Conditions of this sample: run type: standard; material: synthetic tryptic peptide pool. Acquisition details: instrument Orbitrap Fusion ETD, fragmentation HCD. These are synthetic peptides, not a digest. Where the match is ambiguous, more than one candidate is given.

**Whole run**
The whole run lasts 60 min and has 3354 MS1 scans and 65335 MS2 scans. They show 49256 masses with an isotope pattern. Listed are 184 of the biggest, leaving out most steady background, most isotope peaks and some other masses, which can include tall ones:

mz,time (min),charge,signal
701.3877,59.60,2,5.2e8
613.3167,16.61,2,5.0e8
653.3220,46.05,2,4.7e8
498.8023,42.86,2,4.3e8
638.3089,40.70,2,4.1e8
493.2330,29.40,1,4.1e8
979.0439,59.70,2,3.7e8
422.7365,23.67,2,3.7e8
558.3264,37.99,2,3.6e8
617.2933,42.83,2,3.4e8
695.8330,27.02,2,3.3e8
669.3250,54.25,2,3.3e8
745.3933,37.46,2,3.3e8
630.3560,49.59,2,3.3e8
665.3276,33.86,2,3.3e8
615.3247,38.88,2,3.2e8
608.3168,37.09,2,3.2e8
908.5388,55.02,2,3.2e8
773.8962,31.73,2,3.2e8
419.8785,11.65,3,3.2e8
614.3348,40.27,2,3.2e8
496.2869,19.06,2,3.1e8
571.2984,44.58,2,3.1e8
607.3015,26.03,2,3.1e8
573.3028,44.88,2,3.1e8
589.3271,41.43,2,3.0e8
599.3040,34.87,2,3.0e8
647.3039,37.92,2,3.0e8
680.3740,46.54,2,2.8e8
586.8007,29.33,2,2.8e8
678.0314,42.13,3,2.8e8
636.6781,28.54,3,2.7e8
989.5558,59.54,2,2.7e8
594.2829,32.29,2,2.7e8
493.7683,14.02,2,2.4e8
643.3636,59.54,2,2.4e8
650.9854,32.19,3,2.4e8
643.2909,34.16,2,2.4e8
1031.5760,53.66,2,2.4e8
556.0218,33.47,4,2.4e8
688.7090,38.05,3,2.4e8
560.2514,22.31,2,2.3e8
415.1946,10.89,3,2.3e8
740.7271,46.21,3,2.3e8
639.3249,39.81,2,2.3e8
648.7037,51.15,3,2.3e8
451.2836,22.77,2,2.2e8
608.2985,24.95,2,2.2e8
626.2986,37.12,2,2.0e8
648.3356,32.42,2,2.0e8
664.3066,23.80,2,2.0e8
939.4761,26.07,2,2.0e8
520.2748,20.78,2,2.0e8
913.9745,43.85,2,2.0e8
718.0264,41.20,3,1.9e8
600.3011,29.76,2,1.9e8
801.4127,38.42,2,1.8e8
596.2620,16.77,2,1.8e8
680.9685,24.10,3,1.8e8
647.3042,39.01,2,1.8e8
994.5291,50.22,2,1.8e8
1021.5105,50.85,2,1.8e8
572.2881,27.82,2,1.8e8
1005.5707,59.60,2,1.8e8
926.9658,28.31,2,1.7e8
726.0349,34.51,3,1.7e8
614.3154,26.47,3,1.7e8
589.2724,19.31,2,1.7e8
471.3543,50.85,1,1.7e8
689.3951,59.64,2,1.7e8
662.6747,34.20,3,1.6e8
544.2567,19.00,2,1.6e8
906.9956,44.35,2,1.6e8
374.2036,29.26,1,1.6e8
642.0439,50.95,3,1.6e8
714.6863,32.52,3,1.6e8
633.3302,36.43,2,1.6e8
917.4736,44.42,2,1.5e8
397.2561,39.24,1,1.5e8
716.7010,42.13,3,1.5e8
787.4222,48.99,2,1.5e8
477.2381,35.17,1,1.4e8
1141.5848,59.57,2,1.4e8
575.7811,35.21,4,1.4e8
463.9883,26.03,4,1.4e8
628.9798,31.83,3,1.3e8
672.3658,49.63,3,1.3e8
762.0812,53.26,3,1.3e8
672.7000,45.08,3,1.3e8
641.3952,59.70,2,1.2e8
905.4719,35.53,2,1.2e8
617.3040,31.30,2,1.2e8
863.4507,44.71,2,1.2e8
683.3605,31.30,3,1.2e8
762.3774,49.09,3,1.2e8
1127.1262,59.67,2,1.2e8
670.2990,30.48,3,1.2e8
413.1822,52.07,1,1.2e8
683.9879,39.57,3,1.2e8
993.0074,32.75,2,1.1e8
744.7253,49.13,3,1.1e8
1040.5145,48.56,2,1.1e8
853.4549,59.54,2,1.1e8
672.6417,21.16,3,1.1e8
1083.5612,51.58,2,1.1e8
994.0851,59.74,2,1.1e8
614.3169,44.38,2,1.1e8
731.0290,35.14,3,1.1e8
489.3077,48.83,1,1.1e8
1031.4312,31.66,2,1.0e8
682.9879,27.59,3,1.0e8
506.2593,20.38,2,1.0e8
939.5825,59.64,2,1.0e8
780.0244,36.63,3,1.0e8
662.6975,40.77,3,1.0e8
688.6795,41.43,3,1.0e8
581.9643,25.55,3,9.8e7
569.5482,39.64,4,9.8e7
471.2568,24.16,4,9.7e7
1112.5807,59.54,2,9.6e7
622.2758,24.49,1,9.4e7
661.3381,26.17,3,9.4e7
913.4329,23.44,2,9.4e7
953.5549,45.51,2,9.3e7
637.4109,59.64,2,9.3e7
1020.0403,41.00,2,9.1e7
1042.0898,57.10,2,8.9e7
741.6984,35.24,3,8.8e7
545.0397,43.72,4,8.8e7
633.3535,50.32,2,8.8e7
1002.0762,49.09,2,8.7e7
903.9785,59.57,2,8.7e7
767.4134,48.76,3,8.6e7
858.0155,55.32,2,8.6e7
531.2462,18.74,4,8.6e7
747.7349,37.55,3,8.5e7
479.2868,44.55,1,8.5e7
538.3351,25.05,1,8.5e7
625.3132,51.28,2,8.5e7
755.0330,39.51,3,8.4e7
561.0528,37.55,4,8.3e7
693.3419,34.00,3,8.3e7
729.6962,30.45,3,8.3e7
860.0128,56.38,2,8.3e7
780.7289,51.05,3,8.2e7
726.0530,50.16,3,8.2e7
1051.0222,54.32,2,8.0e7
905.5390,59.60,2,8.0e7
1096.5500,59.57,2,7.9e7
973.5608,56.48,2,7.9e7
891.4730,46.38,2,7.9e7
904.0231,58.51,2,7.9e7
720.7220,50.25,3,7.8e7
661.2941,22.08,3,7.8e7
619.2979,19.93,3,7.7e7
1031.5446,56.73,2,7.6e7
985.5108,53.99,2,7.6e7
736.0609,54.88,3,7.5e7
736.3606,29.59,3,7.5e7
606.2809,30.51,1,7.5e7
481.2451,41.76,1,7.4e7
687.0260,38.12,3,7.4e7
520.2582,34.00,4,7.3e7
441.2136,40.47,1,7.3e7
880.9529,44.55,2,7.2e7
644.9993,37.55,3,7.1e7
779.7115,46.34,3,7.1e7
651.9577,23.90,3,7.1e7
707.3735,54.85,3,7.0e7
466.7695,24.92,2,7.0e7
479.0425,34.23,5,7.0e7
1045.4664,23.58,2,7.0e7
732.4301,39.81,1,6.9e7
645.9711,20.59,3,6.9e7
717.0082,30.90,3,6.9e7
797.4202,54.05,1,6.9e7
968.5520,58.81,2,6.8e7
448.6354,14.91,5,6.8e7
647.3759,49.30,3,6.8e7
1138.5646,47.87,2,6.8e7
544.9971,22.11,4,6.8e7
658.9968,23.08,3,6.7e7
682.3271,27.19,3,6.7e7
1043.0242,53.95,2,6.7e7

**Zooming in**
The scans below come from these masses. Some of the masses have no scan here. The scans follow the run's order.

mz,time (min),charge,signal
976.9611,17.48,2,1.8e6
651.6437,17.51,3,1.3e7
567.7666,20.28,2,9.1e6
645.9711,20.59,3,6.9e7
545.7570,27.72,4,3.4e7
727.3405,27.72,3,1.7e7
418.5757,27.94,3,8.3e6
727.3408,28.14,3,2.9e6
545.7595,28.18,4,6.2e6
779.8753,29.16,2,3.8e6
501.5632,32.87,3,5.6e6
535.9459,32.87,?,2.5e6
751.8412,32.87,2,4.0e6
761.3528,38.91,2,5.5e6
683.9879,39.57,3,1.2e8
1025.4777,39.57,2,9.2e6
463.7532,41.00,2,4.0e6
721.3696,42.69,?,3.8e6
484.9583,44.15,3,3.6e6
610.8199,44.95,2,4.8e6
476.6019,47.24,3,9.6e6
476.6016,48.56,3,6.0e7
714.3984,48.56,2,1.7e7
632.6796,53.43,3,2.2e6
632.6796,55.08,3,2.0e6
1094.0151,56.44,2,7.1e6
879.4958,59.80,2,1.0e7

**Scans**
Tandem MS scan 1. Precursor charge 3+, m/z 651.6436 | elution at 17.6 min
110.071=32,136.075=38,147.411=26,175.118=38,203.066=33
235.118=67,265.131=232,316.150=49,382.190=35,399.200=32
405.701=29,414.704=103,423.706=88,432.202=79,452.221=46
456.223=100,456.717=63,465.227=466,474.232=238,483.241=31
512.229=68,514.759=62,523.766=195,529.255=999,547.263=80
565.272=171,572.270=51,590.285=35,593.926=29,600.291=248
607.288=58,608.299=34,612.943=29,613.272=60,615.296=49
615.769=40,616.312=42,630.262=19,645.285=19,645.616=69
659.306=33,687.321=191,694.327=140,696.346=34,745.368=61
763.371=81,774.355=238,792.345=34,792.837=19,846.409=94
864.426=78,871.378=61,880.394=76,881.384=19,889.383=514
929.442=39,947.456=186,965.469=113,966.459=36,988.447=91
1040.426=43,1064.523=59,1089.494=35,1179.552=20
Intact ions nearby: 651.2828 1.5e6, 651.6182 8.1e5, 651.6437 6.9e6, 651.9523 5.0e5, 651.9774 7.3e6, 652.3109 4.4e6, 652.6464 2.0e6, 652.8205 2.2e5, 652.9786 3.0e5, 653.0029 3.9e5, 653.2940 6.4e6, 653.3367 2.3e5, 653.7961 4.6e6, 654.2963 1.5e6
Likeliest peptide: HPATGTPTTTVDSSAPPC(cam)R
Certainty: 0.99
Labelled peaks:
175.12 → y1+
432.20 → y3+
529.26 → y4+
265.13 → y4++
600.29 → y5+
687.32 → y6+
774.36 → y7+
889.38 → y8+
988.45 → y9+
1089.49 → y10+
235.12 → b2+
565.27 → b6+
763.37 → b8+
382.19 → b8++
864.43 → b9+
965.47 → b10+
483.24 → b10++
1064.52 → b11+
1179.55 → b12+
590.29 → b12++
512.23 → y4-NH3+
871.38 → y8-H2O+
547.26 → b6-H2O+
846.41 → b9-H2O+
423.71 → b9-H2O++
947.46 → b10-H2O+
474.23 → b10-H2O++
523.77 → b11-H2O++
203.07 → internal-DS
316.15 → internal-TVD
615.30 → internal-PTTTVD
110.07 → immonium H
966.46 → b10+ M+1

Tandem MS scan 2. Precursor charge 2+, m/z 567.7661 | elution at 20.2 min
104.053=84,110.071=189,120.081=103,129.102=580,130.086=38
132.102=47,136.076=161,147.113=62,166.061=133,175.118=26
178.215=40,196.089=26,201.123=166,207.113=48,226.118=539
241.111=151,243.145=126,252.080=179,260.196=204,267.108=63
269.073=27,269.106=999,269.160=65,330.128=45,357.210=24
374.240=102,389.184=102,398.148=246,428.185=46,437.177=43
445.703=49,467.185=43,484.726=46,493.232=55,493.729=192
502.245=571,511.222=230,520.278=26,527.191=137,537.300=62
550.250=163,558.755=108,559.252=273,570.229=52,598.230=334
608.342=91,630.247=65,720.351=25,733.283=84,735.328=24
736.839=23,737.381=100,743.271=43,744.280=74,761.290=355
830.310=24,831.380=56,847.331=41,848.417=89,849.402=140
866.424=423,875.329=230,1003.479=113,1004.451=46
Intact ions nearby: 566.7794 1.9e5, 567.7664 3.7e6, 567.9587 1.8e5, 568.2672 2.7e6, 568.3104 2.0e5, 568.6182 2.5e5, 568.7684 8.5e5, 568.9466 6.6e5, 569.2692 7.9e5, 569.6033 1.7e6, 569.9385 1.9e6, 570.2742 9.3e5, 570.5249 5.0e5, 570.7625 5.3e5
Likeliest peptide: MHEEAYNKL
Certainty: 0.99
Labelled peaks:
132.10 → y1+
260.20 → y2+
374.24 → y3+
537.30 → y4+
608.34 → y5+
737.38 → y6+
866.42 → y7+
1003.48 → y8+
502.25 → y8++
269.11 → b2+
398.15 → b3+
527.19 → b4+
598.23 → b5+
761.29 → b6+
875.33 → b7+
357.21 → y3-NH3+
520.28 → y4-NH3+
720.35 → y6-NH3+
848.42 → y7-H2O+
849.40 → y7-NH3+
493.73 → y8-NH3++
241.11 → a2+
570.23 → a5+
847.33 → a7+
558.76 → precursor-H2O++
559.25 → precursor-NH3++
243.15 → internal-NK
267.11 → internal-HE
330.13 → internal-EEA
467.19 → internal-HEEA
104.05 → immonium M
110.07 → immonium H
136.08 → immonium Y

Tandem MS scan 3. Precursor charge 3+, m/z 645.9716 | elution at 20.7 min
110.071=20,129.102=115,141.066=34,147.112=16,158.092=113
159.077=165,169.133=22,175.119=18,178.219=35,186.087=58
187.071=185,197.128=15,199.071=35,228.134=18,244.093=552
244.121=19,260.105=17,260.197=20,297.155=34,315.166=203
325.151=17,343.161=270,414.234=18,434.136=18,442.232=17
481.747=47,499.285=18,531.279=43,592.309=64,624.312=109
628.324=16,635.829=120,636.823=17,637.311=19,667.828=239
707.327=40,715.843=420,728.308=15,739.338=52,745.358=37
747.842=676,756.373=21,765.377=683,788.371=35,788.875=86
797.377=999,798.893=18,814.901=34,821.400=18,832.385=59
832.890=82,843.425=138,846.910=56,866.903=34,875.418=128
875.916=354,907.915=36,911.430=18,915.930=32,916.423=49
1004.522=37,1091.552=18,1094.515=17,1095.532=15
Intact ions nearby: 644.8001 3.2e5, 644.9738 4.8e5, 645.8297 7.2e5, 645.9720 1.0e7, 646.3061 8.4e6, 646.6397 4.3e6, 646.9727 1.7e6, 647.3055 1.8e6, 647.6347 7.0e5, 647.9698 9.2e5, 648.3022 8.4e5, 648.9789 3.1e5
Likeliest peptide: DAGVVC(cam)SGEVGTASPM(ox)ARR
Certainty: 0.99
Labelled peaks:
175.12 → y1+
481.75 → y9++
531.28 → y10++
624.31 → y12++
667.83 → y13++
747.84 → y14++
797.38 → y15++
846.91 → y16++
875.42 → y17++
187.07 → b2+
244.09 → b3+
343.16 → b4+
442.23 → b5+
158.09 → y1-NH3+
315.17 → y5-NH3++
499.29 → y10-CH4SO++
592.31 → y12-CH4SO++
635.83 → y13-CH4SO++
715.84 → y14-CH4SO++
765.38 → y15-CH4SO++
788.37 → y15-H2O++
814.90 → y16-CH4SO++
843.43 → y17-CH4SO++
866.90 → y17-NH3++
325.15 → b4-H2O+
728.31 → b8-H2O+
159.08 → a2+
414.23 → a5+
228.13 → internal-AGV
260.11 → internal-VC(cam)
434.14 → internal-C(cam)SGE

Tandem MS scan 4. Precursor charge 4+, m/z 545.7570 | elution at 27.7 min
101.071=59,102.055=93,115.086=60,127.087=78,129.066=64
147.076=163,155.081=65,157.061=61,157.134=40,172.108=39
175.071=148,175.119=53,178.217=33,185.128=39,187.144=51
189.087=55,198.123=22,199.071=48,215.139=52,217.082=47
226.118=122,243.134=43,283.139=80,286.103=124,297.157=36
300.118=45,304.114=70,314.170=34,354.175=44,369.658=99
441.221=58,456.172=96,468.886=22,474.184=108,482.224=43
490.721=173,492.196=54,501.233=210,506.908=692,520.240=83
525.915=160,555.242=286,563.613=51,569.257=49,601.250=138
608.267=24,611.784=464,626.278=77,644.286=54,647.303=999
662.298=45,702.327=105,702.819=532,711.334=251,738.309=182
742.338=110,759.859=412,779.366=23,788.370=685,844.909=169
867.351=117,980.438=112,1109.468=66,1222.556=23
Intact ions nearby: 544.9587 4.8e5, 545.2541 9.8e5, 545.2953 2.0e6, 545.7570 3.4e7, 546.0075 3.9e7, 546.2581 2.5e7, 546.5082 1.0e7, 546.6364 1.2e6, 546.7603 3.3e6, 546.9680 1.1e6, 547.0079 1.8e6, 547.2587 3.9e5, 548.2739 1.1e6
Likeliest peptide: SSESTLGPQALELEHC(cam)HER
Certainty: 0.99
Labelled peaks:
175.12 → y1+
441.22 → y3+
601.25 → y4+
738.31 → y5+
369.66 → y5++
867.35 → y6+
980.44 → y7+
490.72 → y7++
1109.47 → y8+
555.24 → y8++
1222.56 → y9+
611.78 → y9++
647.30 → y10++
711.33 → y11++
759.86 → y12++
506.91 → y12+++
788.37 → y13++
525.92 → y13+++
844.91 → y14++
563.61 → y14+++
175.07 → b2+
304.11 → b3+
492.20 → b5+
662.30 → b7+
702.33 → y11-H2O++
702.82 → y11-NH3++
779.37 → y13-H2O++
157.06 → b2-H2O+
286.10 → b3-H2O+
474.18 → b5-H2O+
644.29 → b7-H2O+
147.08 → a2+
127.09 → internal-GP-CO
155.08 → internal-GP
157.13 → internal-AL-CO
185.13 → internal-AL
187.14 → internal-TL-CO
189.09 → internal-ST
198.12 → internal-PQ-CO
199.07 → internal-SE-H2O
215.14 → internal-TL
217.08 → internal-SE
226.12 → internal-PQ
243.13 → internal-LE
283.14 → internal-GPQ
297.16 → internal-PQA
314.17 → internal-ALE
354.18 → internal-GPQA
101.07 → immonium Q
102.06 → immonium E

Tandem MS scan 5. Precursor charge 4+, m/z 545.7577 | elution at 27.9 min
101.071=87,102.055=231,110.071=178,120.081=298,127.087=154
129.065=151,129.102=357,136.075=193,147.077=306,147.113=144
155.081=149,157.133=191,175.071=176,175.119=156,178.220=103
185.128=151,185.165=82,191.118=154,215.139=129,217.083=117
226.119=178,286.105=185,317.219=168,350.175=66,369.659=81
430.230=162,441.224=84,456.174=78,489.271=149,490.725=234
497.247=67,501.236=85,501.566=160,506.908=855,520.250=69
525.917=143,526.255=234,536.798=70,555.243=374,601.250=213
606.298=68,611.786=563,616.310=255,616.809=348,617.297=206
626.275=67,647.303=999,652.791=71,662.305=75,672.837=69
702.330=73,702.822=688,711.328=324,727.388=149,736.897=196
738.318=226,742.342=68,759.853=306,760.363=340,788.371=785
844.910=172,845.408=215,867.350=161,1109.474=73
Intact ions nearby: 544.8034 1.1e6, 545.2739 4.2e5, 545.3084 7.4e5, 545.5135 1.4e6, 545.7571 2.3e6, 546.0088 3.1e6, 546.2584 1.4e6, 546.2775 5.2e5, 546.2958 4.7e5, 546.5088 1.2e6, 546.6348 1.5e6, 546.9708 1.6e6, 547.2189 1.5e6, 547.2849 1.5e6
The same precursor as scan 4 and at about the same time. The peaks in common include scan 4's y9++, y10++, y11++, y12++, y12+++, y13++, y13+++ and y14++.
Likeliest peptide: SSESTLGPQALELEHC(cam)HER
Certainty: 0.99
Labelled peaks:
175.12 → y1+
441.22 → y3+
601.25 → y4+
738.32 → y5+
369.66 → y5++
867.35 → y6+
490.73 → y7++
1109.47 → y8+
555.24 → y8++
611.79 → y9++
647.30 → y10++
711.33 → y11++
759.85 → y12++
506.91 → y12+++
788.37 → y13++
525.92 → y13+++
844.91 → y14++
175.07 → b2+
662.31 → b7+
702.33 → y11-H2O++
702.82 → y11-NH3++
286.11 → b3-H2O+
147.08 → a2+
127.09 → internal-GP-CO
155.08 → internal-GP
157.13 → internal-AL-CO
185.13 → internal-AL
215.14 → internal-TL
217.08 → internal-SE
226.12 → internal-PQ
101.07 → immonium Q
102.06 → immonium E
110.07 → immonium H
526.26 → y13+++ M+1
760.36 → y12++ M+1
845.41 → y14++ M+1

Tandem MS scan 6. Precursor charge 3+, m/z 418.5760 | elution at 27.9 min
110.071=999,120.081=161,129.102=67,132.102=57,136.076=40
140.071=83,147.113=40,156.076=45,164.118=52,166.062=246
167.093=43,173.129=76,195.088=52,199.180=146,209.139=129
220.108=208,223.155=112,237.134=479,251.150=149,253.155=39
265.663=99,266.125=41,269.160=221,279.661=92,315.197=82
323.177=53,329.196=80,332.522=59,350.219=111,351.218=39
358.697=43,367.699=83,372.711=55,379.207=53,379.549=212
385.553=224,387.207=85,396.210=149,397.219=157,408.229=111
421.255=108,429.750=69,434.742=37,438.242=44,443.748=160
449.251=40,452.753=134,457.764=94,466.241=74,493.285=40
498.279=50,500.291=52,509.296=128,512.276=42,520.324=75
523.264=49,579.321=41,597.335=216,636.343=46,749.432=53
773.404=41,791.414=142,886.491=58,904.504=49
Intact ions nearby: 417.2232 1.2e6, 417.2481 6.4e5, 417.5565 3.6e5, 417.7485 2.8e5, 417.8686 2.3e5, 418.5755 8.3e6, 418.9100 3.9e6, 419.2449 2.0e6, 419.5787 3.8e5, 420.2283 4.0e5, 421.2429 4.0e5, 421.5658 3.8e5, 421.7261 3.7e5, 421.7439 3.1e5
Likeliest peptide: VHLIGHSLGAHL
Certainty: 0.99
Labelled peaks:
132.10 → y1+
269.16 → y2+
397.22 → y4+
597.34 → y6+
367.70 → y7++
791.41 → y8+
396.21 → y8++
904.50 → y9+
452.75 → y9++
509.30 → y10++
385.55 → y11+++
237.13 → b2+
350.22 → b3+
520.32 → b5+
329.20 → b6++
372.71 → b7++
457.76 → b9++
493.29 → b10++
251.15 → y2-H2O+
379.21 → y4-H2O+
579.32 → y6-H2O+
358.70 → y7-H2O++
773.40 → y8-H2O+
387.21 → y8-H2O++
886.49 → y9-H2O+
443.75 → y9-H2O++
500.29 → y10-H2O++
209.14 → a2+
167.09 → internal-GH-CO
195.09 → internal-GH
266.13 → internal-GAH
421.26 → internal-HLIG
110.07 → immonium H
351.22 → b3+ M+1

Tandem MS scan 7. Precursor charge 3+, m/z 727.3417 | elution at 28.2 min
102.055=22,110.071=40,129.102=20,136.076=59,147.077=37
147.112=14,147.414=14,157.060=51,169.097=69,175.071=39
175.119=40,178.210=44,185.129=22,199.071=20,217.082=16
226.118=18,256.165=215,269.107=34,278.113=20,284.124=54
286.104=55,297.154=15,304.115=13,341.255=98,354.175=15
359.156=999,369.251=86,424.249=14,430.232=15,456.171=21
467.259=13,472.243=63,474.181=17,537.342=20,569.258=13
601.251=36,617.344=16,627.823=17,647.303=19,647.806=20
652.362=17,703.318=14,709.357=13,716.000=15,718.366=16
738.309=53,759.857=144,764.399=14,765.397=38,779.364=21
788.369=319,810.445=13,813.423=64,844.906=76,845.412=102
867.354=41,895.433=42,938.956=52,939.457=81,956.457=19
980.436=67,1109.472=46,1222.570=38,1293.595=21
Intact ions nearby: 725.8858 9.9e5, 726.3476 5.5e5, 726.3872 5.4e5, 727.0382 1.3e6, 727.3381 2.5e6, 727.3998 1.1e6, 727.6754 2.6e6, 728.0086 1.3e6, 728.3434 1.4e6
The same neutral mass as scan 5, at another charge and at about the same time. Shared peaks include that scan's y4+, y5+, y6+, y8+, y10++, y12++, y13++ and y14++.
Likeliest peptide: SSESTLGPQALELEHC(cam)HER
Certainty: 0.99
Labelled peaks:
175.12 → y1+
601.25 → y4+
738.31 → y5+
867.35 → y6+
980.44 → y7+
1109.47 → y8+
1222.57 → y9+
1293.60 → y10+
647.30 → y10++
759.86 → y12++
788.37 → y13++
844.91 → y14++
895.43 → y15++
175.07 → b2+
304.12 → b3+
779.36 → y13-H2O++
157.06 → b2-H2O+
286.10 → b3-H2O+
474.18 → b5-H2O+
147.08 → a2+
297.15 → internal-PQA
354.18 → internal-GPQA
652.36 → internal-PQALEL
102.06 → immonium E
110.07 → immonium H
647.81 → y10++ M+1
845.41 → y14++ M+1

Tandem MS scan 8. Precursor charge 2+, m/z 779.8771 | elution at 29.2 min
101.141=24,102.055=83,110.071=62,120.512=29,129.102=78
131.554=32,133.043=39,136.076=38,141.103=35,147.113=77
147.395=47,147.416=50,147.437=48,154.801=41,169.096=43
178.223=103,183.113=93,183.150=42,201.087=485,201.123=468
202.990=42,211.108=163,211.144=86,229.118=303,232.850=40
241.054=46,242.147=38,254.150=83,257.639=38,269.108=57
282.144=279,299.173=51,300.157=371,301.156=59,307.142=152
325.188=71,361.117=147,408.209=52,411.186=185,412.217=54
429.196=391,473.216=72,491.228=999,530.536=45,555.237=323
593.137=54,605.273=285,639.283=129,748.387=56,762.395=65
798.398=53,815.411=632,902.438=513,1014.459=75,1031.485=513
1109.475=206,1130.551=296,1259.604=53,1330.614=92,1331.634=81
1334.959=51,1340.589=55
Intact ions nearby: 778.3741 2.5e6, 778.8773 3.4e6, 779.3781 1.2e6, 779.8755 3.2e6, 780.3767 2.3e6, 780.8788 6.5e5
Likeliest peptide: EVAEVESPLNPSC(cam)K
Certainty: 0.99
Labelled peaks:
147.11 → y1+
307.14 → y2+
491.23 → y4+
605.27 → y5+
815.41 → y7+
408.21 → y7++
902.44 → y8+
1031.49 → y9+
1130.55 → y10+
1259.60 → y11+
1330.61 → y12+
229.12 → b2+
300.16 → b3+
429.20 → b4+
129.10 → y1-H2O+
473.22 → y4-H2O+
1014.46 → y9-NH3+
211.11 → b2-H2O+
282.14 → b3-H2O+
411.19 → b4-H2O+
102.06 → a1+
201.12 → a2+
183.15 → internal-PL-CO
201.09 → internal-AE
211.14 → internal-PL
325.19 → internal-PLN
412.22 → internal-SPLN
133.04 → immonium C(cam)
301.16 → b3+ M+1
1331.63 → y12+ M+1

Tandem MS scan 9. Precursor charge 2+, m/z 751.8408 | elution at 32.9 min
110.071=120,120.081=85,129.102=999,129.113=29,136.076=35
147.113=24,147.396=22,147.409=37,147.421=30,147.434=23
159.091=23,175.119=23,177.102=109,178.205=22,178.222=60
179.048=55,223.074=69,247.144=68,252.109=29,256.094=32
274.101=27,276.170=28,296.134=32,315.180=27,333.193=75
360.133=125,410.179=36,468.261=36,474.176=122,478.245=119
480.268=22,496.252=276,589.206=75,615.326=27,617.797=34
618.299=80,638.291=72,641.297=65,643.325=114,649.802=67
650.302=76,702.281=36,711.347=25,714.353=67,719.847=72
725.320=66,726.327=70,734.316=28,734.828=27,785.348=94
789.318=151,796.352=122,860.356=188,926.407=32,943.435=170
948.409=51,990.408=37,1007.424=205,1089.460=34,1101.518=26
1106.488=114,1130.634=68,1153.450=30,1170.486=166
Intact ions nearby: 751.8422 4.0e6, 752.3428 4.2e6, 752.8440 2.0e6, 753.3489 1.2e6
Likeliest peptide: GFKYFASLDNHM(ox)G
Certainty: 0.99
Labelled peaks:
223.07 → y2+
360.13 → y3+
474.18 → y4+
589.21 → y5+
702.28 → y6+
789.32 → y7+
860.36 → y8+
1007.42 → y9+
1170.49 → y10+
649.80 → y11++
333.19 → b3+
496.25 → b4+
643.33 → b5+
714.35 → b6+
296.13 → y3-CH4SO+
410.18 → y4-CH4SO+
638.29 → y6-CH4SO+
725.32 → y7-CH4SO+
796.35 → y8-CH4SO+
943.44 → y9-CH4SO+
990.41 → y9-NH3+
1106.49 → y10-CH4SO+
1153.45 → y10-NH3+
617.80 → y11-CH4SO++
315.18 → b3-H2O+
478.25 → b4-H2O+
177.10 → a2+
468.26 → a4+
615.33 → a5+
719.85 → precursor-CH4SO++
252.11 → internal-NH
276.17 → internal-FK
110.07 → immonium H
120.08 → immonium F
136.08 → immonium Y
650.30 → y11++ M+1

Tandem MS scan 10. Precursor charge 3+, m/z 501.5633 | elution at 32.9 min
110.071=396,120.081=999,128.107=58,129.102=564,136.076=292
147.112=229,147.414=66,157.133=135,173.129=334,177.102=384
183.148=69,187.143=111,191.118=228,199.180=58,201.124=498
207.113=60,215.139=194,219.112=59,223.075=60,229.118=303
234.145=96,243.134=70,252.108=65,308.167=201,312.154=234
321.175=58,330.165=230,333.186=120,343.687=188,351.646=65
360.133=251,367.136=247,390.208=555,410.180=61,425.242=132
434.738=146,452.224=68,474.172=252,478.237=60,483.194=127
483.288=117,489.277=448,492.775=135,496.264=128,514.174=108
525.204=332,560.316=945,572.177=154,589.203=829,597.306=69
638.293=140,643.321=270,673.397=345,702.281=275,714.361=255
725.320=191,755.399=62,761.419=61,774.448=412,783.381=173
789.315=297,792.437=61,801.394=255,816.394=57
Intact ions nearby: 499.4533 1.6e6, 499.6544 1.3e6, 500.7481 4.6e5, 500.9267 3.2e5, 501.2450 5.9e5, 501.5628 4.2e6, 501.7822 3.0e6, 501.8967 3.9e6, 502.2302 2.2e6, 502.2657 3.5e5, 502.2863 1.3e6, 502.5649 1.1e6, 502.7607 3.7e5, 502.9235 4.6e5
The same neutral mass as scan 9, in a different charge state and at about the same time. Shared peaks include scan 9's b5+, b6+, y2+, y3+, y4+, y5+, y6+ and y7+.
Likeliest peptide: GFKYFASLDNHM(ox)G
Certainty: 0.99
Labelled peaks:
223.08 → y2+
360.13 → y3+
474.17 → y4+
589.20 → y5+
702.28 → y6+
351.65 → y6++
789.32 → y7+
333.19 → b3+
643.32 → b5+
714.36 → b6+
801.39 → b7+
410.18 → y4-CH4SO+
525.20 → y5-CH4SO+
572.18 → y5-NH3+
638.29 → y6-CH4SO+
725.32 → y7-CH4SO+
478.24 → b4-H2O+
783.38 → b7-H2O+
177.10 → a2+
367.14 → internal-DNH
514.17 → internal-DNHM(ox)
110.07 → immonium H
120.08 → immonium F
136.08 → immonium Y

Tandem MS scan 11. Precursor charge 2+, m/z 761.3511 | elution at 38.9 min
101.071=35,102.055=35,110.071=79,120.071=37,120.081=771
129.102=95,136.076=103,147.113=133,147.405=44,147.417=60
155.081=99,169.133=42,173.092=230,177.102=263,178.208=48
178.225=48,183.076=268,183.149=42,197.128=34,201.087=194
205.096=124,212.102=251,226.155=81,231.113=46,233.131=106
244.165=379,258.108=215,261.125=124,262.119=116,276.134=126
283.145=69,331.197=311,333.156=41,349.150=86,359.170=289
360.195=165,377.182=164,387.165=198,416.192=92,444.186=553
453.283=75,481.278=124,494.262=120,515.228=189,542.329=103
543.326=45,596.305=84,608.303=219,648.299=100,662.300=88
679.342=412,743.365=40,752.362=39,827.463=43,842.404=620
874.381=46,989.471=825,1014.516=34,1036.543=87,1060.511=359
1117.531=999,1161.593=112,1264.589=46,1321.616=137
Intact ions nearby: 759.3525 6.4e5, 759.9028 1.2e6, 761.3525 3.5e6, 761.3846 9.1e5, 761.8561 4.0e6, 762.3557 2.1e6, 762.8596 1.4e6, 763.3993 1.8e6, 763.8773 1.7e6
Likeliest peptide: EAGFGAFYANYSPK
Certainty: 0.90
Labelled peaks:
147.11 → y1+
244.17 → y2+
331.20 → y3+
494.26 → y4+
608.30 → y5+
679.34 → y6+
842.40 → y7+
989.47 → y8+
1060.51 → y9+
1117.53 → y10+
1264.59 → y11+
1321.62 → y12+
201.09 → b2+
258.11 → b3+
129.10 → y1-H2O+
226.16 → y2-H2O+
183.08 → b2-H2O+
387.17 → b4-H2O+
444.19 → b5-H2O+
515.23 → b6-H2O+
662.30 → b7-H2O+
102.06 → a1+
173.09 → a2+
177.10 → internal-GF-CO
205.10 → internal-GF
262.12 → internal-GFG
276.13 → internal-AGF
333.16 → internal-AGFG
349.15 → internal-YAN
120.08 → immonium F
136.08 → immonium Y

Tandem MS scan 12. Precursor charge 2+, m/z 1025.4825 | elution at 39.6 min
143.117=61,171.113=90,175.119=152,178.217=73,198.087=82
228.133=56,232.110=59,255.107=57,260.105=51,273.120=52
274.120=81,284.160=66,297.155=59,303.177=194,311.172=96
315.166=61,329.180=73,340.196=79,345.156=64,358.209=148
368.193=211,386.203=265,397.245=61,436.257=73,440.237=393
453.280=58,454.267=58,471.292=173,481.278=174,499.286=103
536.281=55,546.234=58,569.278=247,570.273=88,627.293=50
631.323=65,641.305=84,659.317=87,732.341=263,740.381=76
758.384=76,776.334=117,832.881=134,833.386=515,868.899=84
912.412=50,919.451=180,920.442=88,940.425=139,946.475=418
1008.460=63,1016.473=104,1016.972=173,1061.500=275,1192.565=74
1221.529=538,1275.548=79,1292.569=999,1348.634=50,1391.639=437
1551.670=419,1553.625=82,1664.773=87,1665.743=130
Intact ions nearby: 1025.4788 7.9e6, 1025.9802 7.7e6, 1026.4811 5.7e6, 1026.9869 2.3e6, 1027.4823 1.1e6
Likeliest peptide: GLGSALC(cam)VAC(cam)DLTYEHQR
Certainty: 0.99
Labelled peaks:
175.12 → y1+
303.18 → y2+
440.24 → y3+
569.28 → y4+
732.34 → y5+
833.39 → y6+
946.48 → y7+
1061.50 → y8+
1221.53 → y9+
1292.57 → y10+
1391.64 → y11+
1551.67 → y12+
776.33 → y12++
832.88 → y13++
940.43 → y16++
171.11 → b2+
228.13 → b3+
315.17 → b4+
386.20 → b5+
499.29 → b6+
659.32 → b7+
758.38 → b8+
1275.55 → y10-NH3+
297.16 → b4-H2O+
368.19 → b5-H2O+
481.28 → b6-H2O+
641.31 → b7-H2O+
740.38 → b8-H2O+
143.12 → a2+
358.21 → a5+
471.29 → a6+
631.32 → a7+
1016.47 → precursor-H2O++
1016.97 → precursor-NH3++
232.11 → internal-C(cam)V-CO
260.11 → internal-C(cam)V
274.12 → internal-LC(cam)
329.18 → internal-LGSA
345.16 → internal-ALC(cam)
570.27 → y4+ M+1

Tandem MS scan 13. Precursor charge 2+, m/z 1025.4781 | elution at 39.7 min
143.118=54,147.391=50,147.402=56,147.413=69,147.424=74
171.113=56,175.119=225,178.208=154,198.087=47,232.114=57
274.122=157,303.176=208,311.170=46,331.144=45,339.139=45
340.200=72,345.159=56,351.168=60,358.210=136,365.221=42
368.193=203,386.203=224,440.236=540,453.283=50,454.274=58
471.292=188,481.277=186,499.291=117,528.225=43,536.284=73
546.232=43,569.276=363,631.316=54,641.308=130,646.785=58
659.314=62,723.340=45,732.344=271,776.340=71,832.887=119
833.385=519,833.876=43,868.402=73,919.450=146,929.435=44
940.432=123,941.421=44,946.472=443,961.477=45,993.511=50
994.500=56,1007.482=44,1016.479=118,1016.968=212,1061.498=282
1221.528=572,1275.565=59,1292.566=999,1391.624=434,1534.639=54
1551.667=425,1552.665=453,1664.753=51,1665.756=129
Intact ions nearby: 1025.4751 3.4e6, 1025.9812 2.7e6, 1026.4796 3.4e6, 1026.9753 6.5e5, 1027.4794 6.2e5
The same precursor as scan 12 and at about the same time. Shared peaks include that scan's y8+, y9+, y10+, y11+, y12+, y12++, y13++ and y16++.
Likeliest peptide: GLGSALC(cam)VAC(cam)DLTYEHQR
Certainty: 0.99
Labelled peaks:
175.12 → y1+
303.18 → y2+
440.24 → y3+
569.28 → y4+
732.34 → y5+
833.39 → y6+
946.47 → y7+
1061.50 → y8+
1221.53 → y9+
1292.57 → y10+
646.79 → y10++
1391.62 → y11+
1551.67 → y12+
776.34 → y12++
1664.75 → y13+
832.89 → y13++
868.40 → y14++
940.43 → y16++
171.11 → b2+
386.20 → b5+
499.29 → b6+
659.31 → b7+
929.44 → y7-NH3+
1275.57 → y10-NH3+
1534.64 → y12-NH3+
368.19 → b5-H2O+
481.28 → b6-H2O+
641.31 → b7-H2O+
143.12 → a2+
358.21 → a5+
471.29 → a6+
631.32 → a7+
1016.48 → precursor-H2O++
1016.97 → precursor-NH3++
274.12 → internal-LC(cam)
331.14 → internal-C(cam)VA
345.16 → internal-ALC(cam)
1552.67 → y12+ M+1

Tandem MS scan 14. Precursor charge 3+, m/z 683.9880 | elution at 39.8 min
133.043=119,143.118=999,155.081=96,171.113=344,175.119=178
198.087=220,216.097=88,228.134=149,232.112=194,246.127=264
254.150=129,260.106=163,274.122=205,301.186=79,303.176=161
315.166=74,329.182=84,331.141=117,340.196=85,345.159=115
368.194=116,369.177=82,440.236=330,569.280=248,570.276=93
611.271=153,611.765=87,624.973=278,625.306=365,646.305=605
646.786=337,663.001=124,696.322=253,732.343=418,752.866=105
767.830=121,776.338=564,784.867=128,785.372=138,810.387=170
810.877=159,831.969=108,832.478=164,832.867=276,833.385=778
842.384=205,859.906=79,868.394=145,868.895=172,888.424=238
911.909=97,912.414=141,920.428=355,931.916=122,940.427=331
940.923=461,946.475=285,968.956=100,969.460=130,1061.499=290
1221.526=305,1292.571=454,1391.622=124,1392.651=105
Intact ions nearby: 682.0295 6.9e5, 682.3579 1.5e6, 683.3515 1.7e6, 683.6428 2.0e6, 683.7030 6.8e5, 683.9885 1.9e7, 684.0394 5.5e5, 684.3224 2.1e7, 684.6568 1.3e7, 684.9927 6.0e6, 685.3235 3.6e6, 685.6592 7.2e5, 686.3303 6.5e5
Same neutral mass as scan 13, at another charge and at about the same time. The peaks in common include that scan's y8+, y9+, y10+, y10++, y11+, y12++, y14++ and y16++.
Likeliest peptide: GLGSALC(cam)VAC(cam)DLTYEHQR
Certainty: 0.99
Labelled peaks:
175.12 → y1+
303.18 → y2+
440.24 → y3+
569.28 → y4+
732.34 → y5+
833.39 → y6+
946.48 → y7+
1061.50 → y8+
1221.53 → y9+
611.27 → y9++
1292.57 → y10+
646.79 → y10++
1391.62 → y11+
696.32 → y11++
776.34 → y12++
868.39 → y14++
911.91 → y15++
940.43 → y16++
171.11 → b2+
228.13 → b3+
315.17 → b4+
767.83 → y12-NH3++
931.92 → y16-NH3++
368.19 → b5-H2O+
143.12 → a2+
198.09 → internal-GSA-H2O
216.10 → internal-GSA
232.11 → internal-C(cam)V-CO
246.13 → internal-LC(cam)-CO
260.11 → internal-C(cam)V
274.12 → internal-LC(cam)
329.18 → internal-LGSA
331.14 → internal-C(cam)VA
345.16 → internal-ALC(cam)
133.04 → immonium C(cam)
570.28 → y4+ M+1
611.77 → y9++ M+1
868.90 → y14++ M+1
912.41 → y15++ M+1
940.92 → y16++ M+1

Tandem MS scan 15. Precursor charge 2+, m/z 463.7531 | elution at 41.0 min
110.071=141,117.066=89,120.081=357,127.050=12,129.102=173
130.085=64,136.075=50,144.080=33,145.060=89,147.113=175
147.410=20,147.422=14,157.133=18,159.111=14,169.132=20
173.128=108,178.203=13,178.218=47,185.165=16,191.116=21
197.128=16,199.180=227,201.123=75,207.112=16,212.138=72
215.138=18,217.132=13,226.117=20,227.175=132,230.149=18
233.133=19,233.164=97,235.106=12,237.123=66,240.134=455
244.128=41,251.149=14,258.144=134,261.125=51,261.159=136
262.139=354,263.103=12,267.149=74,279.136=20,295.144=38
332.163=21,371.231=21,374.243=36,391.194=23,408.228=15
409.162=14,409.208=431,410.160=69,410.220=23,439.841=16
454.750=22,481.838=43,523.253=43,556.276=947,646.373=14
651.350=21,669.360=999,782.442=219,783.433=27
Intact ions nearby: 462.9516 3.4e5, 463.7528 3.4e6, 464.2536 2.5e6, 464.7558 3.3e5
Likeliest peptide: GSIIFFDK
Certainty: 0.99
Labelled peaks:
147.11 → y1+
262.14 → y2+
409.21 → y3+
556.28 → y4+
669.36 → y5+
782.44 → y6+
145.06 → b2+
258.14 → b3+
371.23 → b4+
129.10 → y1-H2O+
130.09 → y1-NH3+
244.13 → y2-H2O+
391.19 → y3-H2O+
651.35 → y5-H2O+
127.05 → b2-H2O+
240.13 → b3-H2O+
117.07 → a2+
230.15 → a3+
454.75 → precursor-H2O++
173.13 → internal-SI-CO
199.18 → internal-II-CO
201.12 → internal-SI
227.18 → internal-II
233.16 → internal-IF-CO
235.11 → internal-FD-CO
261.16 → internal-IF
263.10 → internal-FD
267.15 → internal-FF-CO
295.14 → internal-FF
374.24 → internal-IIF
408.23 → internal-IFF
523.25 → internal-IFFD
120.08 → immonium F
783.43 → y6+ M+1

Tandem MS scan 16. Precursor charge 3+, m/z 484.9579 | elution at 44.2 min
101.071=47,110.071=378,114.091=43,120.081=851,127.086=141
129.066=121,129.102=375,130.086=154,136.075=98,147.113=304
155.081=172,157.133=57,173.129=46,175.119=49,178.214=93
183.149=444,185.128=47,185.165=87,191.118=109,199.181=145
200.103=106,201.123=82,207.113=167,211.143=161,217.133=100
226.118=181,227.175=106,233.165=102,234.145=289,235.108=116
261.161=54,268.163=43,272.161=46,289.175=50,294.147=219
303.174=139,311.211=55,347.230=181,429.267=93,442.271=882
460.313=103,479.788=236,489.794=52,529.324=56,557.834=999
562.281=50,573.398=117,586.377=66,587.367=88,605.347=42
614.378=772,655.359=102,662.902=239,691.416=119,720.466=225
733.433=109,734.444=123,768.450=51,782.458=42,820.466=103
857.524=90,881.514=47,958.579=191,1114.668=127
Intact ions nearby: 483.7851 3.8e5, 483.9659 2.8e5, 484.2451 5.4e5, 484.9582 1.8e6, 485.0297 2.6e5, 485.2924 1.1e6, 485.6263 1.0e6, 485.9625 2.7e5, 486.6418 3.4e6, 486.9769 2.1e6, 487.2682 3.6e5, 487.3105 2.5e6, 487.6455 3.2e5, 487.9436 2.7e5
Likeliest peptide: AGPLGVTHFLILSK
Certainty: 0.99
Labelled peaks:
147.11 → y1+
234.15 → y2+
347.23 → y3+
460.31 → y4+
573.40 → y5+
720.47 → y6+
857.52 → y7+
429.27 → y7++
958.58 → y8+
479.79 → y8++
529.32 → y9++
1114.67 → y10+
557.83 → y10++
614.38 → y11++
662.90 → y12++
442.27 → y12+++
691.42 → y13++
129.07 → b2+
226.12 → b3+
129.10 → y1-H2O+
130.09 → y1-NH3+
101.07 → a2+
127.09 → internal-GP-CO
155.08 → internal-GP
173.13 → internal-VT-CO
183.15 → internal-PL-CO
199.18 → internal-LI-CO
201.12 → internal-VT
211.14 → internal-PL
227.18 → internal-LI
233.17 → internal-FL-CO
261.16 → internal-FL
268.16 → internal-GPL
605.35 → internal-PLGVTH
110.07 → immonium H
120.08 → immonium F

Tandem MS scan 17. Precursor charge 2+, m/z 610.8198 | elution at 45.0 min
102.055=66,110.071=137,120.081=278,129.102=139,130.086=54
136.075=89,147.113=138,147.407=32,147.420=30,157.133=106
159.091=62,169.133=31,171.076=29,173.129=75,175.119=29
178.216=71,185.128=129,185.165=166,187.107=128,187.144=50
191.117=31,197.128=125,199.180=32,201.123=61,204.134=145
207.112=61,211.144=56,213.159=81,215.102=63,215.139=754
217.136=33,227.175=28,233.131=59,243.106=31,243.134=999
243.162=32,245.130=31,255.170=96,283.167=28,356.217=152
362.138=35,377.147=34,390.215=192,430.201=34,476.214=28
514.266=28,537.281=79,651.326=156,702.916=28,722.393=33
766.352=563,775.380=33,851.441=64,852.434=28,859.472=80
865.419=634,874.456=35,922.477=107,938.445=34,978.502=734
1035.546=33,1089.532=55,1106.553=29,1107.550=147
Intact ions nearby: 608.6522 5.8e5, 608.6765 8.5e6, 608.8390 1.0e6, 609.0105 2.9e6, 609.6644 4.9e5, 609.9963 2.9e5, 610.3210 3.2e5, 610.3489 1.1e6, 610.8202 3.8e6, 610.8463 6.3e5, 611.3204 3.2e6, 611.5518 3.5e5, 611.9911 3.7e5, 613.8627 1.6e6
Likeliest peptide: LEIVDNFWGK
Certainty: 0.99
Labelled peaks:
147.11 → y1+
204.13 → y2+
390.22 → y3+
537.28 → y4+
651.33 → y5+
766.35 → y6+
865.42 → y7+
978.50 → y8+
1107.55 → y9+
243.13 → b2+
356.22 → b3+
129.10 → y1-H2O+
130.09 → y1-NH3+
187.11 → y2-NH3+
1089.53 → y9-H2O+
215.14 → a2+
185.17 → internal-IV-CO
213.16 → internal-IV
215.10 → internal-VD
377.15 → internal-DNF
476.21 → internal-VDNF
102.06 → immonium E
120.08 → immonium F
159.09 → immonium W

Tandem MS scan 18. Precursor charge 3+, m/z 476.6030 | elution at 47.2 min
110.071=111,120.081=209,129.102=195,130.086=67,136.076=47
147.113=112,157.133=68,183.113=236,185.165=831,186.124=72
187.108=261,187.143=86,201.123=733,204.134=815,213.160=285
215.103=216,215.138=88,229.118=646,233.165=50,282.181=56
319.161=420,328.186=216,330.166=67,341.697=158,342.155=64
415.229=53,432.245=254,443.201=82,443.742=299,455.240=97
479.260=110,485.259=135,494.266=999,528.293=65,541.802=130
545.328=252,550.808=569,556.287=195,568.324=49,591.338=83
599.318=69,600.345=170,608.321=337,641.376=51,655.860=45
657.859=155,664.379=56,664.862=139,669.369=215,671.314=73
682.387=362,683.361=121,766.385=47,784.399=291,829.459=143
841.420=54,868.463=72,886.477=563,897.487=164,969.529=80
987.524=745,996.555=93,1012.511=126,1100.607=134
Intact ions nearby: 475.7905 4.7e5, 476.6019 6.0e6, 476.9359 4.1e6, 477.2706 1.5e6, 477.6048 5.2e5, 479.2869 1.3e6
Likeliest peptide: LDVLTGFHLLDGK
Certainty: 0.99
Labelled peaks:
147.11 → y1+
204.13 → y2+
319.16 → y3+
432.25 → y4+
545.33 → y5+
682.39 → y6+
341.70 → y6++
829.46 → y7+
415.23 → y7++
886.48 → y8+
443.74 → y8++
987.52 → y9+
494.27 → y9++
1100.61 → y10+
550.81 → y10++
600.35 → y11++
657.86 → y12++
229.12 → b2+
328.19 → b3+
996.56 → b9+
129.10 → y1-H2O+
130.09 → y1-NH3+
186.12 → y2-H2O+
187.11 → y2-NH3+
664.38 → y6-H2O+
868.46 → y8-H2O+
485.26 → y9-H2O++
541.80 → y10-H2O++
591.34 → y11-H2O++
201.12 → a2+
185.17 → internal-VL-CO
187.14 → internal-LT-CO
213.16 → internal-VL
215.10 → internal-DV
215.14 → internal-LT
342.16 → internal-GFH
443.20 → internal-TGFH
455.24 → internal-GFHL
479.26 → internal-HLLD
110.07 → immonium H
120.08 → immonium F

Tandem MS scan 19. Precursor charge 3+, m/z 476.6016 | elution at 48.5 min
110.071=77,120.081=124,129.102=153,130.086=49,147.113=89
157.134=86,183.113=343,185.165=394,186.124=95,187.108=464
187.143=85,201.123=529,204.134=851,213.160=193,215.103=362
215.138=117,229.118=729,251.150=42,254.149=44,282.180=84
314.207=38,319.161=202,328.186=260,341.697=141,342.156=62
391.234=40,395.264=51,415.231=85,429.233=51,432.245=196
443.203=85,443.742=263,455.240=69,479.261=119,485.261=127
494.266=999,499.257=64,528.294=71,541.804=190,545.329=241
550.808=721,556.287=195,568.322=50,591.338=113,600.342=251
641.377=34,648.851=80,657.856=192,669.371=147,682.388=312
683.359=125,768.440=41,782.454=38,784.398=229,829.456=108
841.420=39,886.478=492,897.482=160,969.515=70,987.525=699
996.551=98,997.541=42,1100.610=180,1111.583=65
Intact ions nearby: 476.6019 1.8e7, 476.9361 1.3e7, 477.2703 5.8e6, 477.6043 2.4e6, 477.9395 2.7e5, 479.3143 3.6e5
The same precursor as scan 18. The peaks in common include that scan's y8+, y8++, y9+, y9++, y10+, y10++, y11++ and y12++.
Likeliest peptide: LDVLTGFHLLDGK
Certainty: 0.99
Labelled peaks:
147.11 → y1+
204.13 → y2+
319.16 → y3+
432.25 → y4+
545.33 → y5+
682.39 → y6+
341.70 → y6++
829.46 → y7+
415.23 → y7++
886.48 → y8+
443.74 → y8++
987.53 → y9+
494.27 → y9++
1100.61 → y10+
550.81 → y10++
600.34 → y11++
657.86 → y12++
229.12 → b2+
328.19 → b3+
996.55 → b9+
129.10 → y1-H2O+
130.09 → y1-NH3+
186.12 → y2-H2O+
187.11 → y2-NH3+
969.52 → y9-H2O+
485.26 → y9-H2O++
541.80 → y10-H2O++
591.34 → y11-H2O++
648.85 → y12-H2O++
201.12 → a2+
185.17 → internal-VL-CO
187.14 → internal-LT-CO
213.16 → internal-VL
215.10 → internal-DV
215.14 → internal-LT
251.15 → internal-HL
314.21 → internal-VLT
342.16 → internal-GFH
429.23 → internal-DVLT
443.20 → internal-TGFH
455.24 → internal-GFHL
479.26 → internal-HLLD
110.07 → immonium H
120.08 → immonium F
997.54 → b9+ M+1

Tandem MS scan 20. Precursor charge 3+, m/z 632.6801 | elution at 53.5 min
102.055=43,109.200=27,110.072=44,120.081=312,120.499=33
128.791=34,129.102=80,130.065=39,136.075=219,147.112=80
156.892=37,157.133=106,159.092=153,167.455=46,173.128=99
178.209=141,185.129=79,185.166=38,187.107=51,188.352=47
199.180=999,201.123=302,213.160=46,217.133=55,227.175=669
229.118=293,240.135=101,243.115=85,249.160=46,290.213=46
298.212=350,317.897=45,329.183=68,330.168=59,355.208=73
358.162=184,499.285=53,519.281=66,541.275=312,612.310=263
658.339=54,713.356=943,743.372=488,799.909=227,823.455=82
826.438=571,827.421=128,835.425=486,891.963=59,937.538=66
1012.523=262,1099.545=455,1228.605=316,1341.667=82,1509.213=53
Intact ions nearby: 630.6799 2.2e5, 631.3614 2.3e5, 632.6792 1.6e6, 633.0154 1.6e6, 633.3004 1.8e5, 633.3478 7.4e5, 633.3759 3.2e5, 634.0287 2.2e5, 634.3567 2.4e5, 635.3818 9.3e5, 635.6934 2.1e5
Likeliest peptide: LLALGSLESWITAGEHAK
Certainty: 0.99
Labelled peaks:
147.11 → y1+
355.21 → y3+
541.28 → y5+
612.31 → y6+
713.36 → y7+
826.44 → y8+
1012.52 → y9+
1099.55 → y10+
1228.61 → y11+
1341.67 → y12+
743.37 → y14++
799.91 → y15++
835.43 → y16++
891.96 → y17++
227.18 → b2+
298.21 → b3+
129.10 → y1-H2O+
201.12 → y2-NH3+
199.18 → a2+
157.13 → internal-LA-CO
185.13 → internal-LA
329.18 → internal-ALGS
330.17 → internal-SLE
102.06 → immonium E
110.07 → immonium H
159.09 → immonium W

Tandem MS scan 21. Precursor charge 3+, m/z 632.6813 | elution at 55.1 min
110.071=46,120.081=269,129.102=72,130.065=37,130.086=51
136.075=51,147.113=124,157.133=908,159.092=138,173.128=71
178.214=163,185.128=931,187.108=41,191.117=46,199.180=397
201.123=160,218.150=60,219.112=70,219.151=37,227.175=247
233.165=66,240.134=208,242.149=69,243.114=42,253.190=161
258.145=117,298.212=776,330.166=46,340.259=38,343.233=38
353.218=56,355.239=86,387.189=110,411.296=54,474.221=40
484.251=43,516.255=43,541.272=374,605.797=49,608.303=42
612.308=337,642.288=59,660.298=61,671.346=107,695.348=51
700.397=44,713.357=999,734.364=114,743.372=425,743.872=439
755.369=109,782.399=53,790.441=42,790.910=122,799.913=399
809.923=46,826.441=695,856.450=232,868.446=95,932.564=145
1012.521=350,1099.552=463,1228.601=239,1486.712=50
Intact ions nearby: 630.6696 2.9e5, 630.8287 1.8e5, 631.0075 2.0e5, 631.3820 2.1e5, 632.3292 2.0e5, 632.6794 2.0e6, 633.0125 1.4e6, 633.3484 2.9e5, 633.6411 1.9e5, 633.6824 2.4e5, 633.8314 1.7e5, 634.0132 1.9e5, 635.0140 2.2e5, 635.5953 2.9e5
Same precursor as scan 20, but 2 min later. Recurring here: scan 20's y6+, y7+, y8+, y9+, y10+, y11+, y14++ and y15++.
Likeliest peptide: LLALGSLESWITAGEHAK
Certainty: 0.99
Labelled peaks:
147.11 → y1+
218.15 → y2+
484.25 → y4+
541.27 → y5+
612.31 → y6+
713.36 → y7+
826.44 → y8+
1012.52 → y9+
1099.55 → y10+
1228.60 → y11+
671.35 → y12++
743.37 → y14++
799.91 → y15++
227.18 → b2+
298.21 → b3+
411.30 → b4+
129.10 → y1-H2O+
130.09 → y1-NH3+
201.12 → y2-NH3+
695.35 → y7-H2O+
605.80 → y11-H2O++
734.36 → y14-H2O++
790.91 → y15-H2O++
199.18 → a2+
157.13 → internal-LA-CO
185.13 → internal-LA
240.13 → internal-LGS-H2O
242.15 → internal-ALG
258.15 → internal-LGS
330.17 → internal-SLE
355.24 → internal-LALG
387.19 → internal-GSLE
110.07 → immonium H
159.09 → immonium W
743.87 → y14++ M+1

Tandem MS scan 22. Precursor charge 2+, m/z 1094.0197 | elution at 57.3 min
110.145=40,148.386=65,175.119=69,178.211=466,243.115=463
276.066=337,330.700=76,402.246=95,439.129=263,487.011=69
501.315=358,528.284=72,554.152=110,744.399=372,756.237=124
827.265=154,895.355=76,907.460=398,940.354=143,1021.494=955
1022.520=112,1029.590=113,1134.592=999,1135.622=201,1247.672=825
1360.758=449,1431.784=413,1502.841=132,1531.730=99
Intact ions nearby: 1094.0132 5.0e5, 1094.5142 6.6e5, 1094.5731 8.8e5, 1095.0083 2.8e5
Likeliest peptide: DC(cam)YDMAALLINYGADVNLR
Certainty: 0.99
Labelled peaks:
175.12 → y1+
402.25 → y3+
501.32 → y4+
744.40 → y7+
907.46 → y8+
1021.49 → y9+
1134.59 → y10+
1247.67 → y11+
1360.76 → y12+
1431.78 → y13+
1502.84 → y14+
276.07 → b2+
439.13 → b3+
554.15 → b4+
756.24 → b6+
827.27 → b7+
940.35 → b8+

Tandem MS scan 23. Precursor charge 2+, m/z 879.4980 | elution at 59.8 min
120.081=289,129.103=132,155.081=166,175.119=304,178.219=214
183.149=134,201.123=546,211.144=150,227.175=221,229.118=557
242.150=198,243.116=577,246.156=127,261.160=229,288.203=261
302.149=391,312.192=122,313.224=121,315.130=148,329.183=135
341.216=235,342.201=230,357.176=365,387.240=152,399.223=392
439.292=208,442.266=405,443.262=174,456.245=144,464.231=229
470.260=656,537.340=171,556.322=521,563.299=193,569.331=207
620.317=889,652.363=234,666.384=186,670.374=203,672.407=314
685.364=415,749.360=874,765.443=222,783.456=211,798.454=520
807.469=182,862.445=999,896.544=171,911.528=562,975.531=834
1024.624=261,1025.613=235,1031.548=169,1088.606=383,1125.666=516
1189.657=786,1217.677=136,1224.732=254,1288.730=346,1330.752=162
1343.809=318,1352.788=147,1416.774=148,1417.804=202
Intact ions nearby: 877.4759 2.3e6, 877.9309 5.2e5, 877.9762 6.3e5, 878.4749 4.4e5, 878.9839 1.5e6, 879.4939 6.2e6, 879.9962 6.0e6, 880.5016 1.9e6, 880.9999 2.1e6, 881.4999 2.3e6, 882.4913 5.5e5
Likeliest peptide: DILGAVTLLLEGVM(ox)AAR
Certainty: 0.99
Labelled peaks:
175.12 → y1+
246.16 → y2+
464.23 → y4+
563.30 → y5+
620.32 → y6+
749.36 → y7+
862.45 → y8+
975.53 → y9+
1088.61 → y10+
1189.66 → y11+
1288.73 → y12+
1416.77 → y14+
765.44 → y15++
229.12 → b2+
342.20 → b3+
399.22 → b4+
470.26 → b5+
569.33 → b6+
670.37 → b7+
783.46 → b8+
896.54 → b9+
556.32 → y6-CH4SO+
685.36 → y7-CH4SO+
798.45 → y8-CH4SO+
911.53 → y9-CH4SO+
1024.62 → y10-CH4SO+
1125.67 → y11-CH4SO+
1224.73 → y12-CH4SO+
1352.79 → y14-CH4SO+
652.36 → b7-H2O+
201.12 → a2+
442.27 → a5+
227.18 → internal-IL
242.15 → internal-LGA
329.18 → internal-GAVT
341.22 → internal-LGAV
443.26 → a5+ M+1
1025.61 → y10-CH4SO+ M+1

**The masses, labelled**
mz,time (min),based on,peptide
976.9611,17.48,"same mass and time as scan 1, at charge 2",HPATGTPTTTVDSSAPPC(cam)R
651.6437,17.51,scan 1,HPATGTPTTTVDSSAPPC(cam)R
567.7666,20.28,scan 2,MHEEAYNKL
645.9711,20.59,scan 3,DAGVVC(cam)SGEVGTASPM(ox)ARR
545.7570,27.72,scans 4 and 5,SSESTLGPQALELEHC(cam)HER
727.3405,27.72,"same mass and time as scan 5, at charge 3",SSESTLGPQALELEHC(cam)HER
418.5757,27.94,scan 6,VHLIGHSLGAHL
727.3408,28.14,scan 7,SSESTLGPQALELEHC(cam)HER
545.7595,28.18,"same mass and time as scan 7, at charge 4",SSESTLGPQALELEHC(cam)HER
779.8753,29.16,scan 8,EVAEVESPLNPSC(cam)K
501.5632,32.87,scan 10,GFKYFASLDNHM(ox)G
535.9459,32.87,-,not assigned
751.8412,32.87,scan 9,GFKYFASLDNHM(ox)G
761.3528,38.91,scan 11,EAGFGAFYANYSPK
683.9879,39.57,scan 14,GLGSALC(cam)VAC(cam)DLTYEHQR
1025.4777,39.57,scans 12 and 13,GLGSALC(cam)VAC(cam)DLTYEHQR
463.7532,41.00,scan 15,GSIIFFDK
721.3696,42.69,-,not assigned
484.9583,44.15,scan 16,AGPLGVTHFLILSK
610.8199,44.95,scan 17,LEIVDNFWGK
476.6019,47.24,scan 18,LDVLTGFHLLDGK
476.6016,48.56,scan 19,LDVLTGFHLLDGK
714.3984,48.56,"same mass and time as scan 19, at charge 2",LDVLTGFHLLDGK
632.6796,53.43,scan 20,LLALGSLESWITAGEHAK
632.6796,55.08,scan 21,LLALGSLESWITAGEHAK
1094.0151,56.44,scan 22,DC(cam)YDMAALLINYGADVNLR
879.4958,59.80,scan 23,DILGAVTLLLEGVM(ox)AAR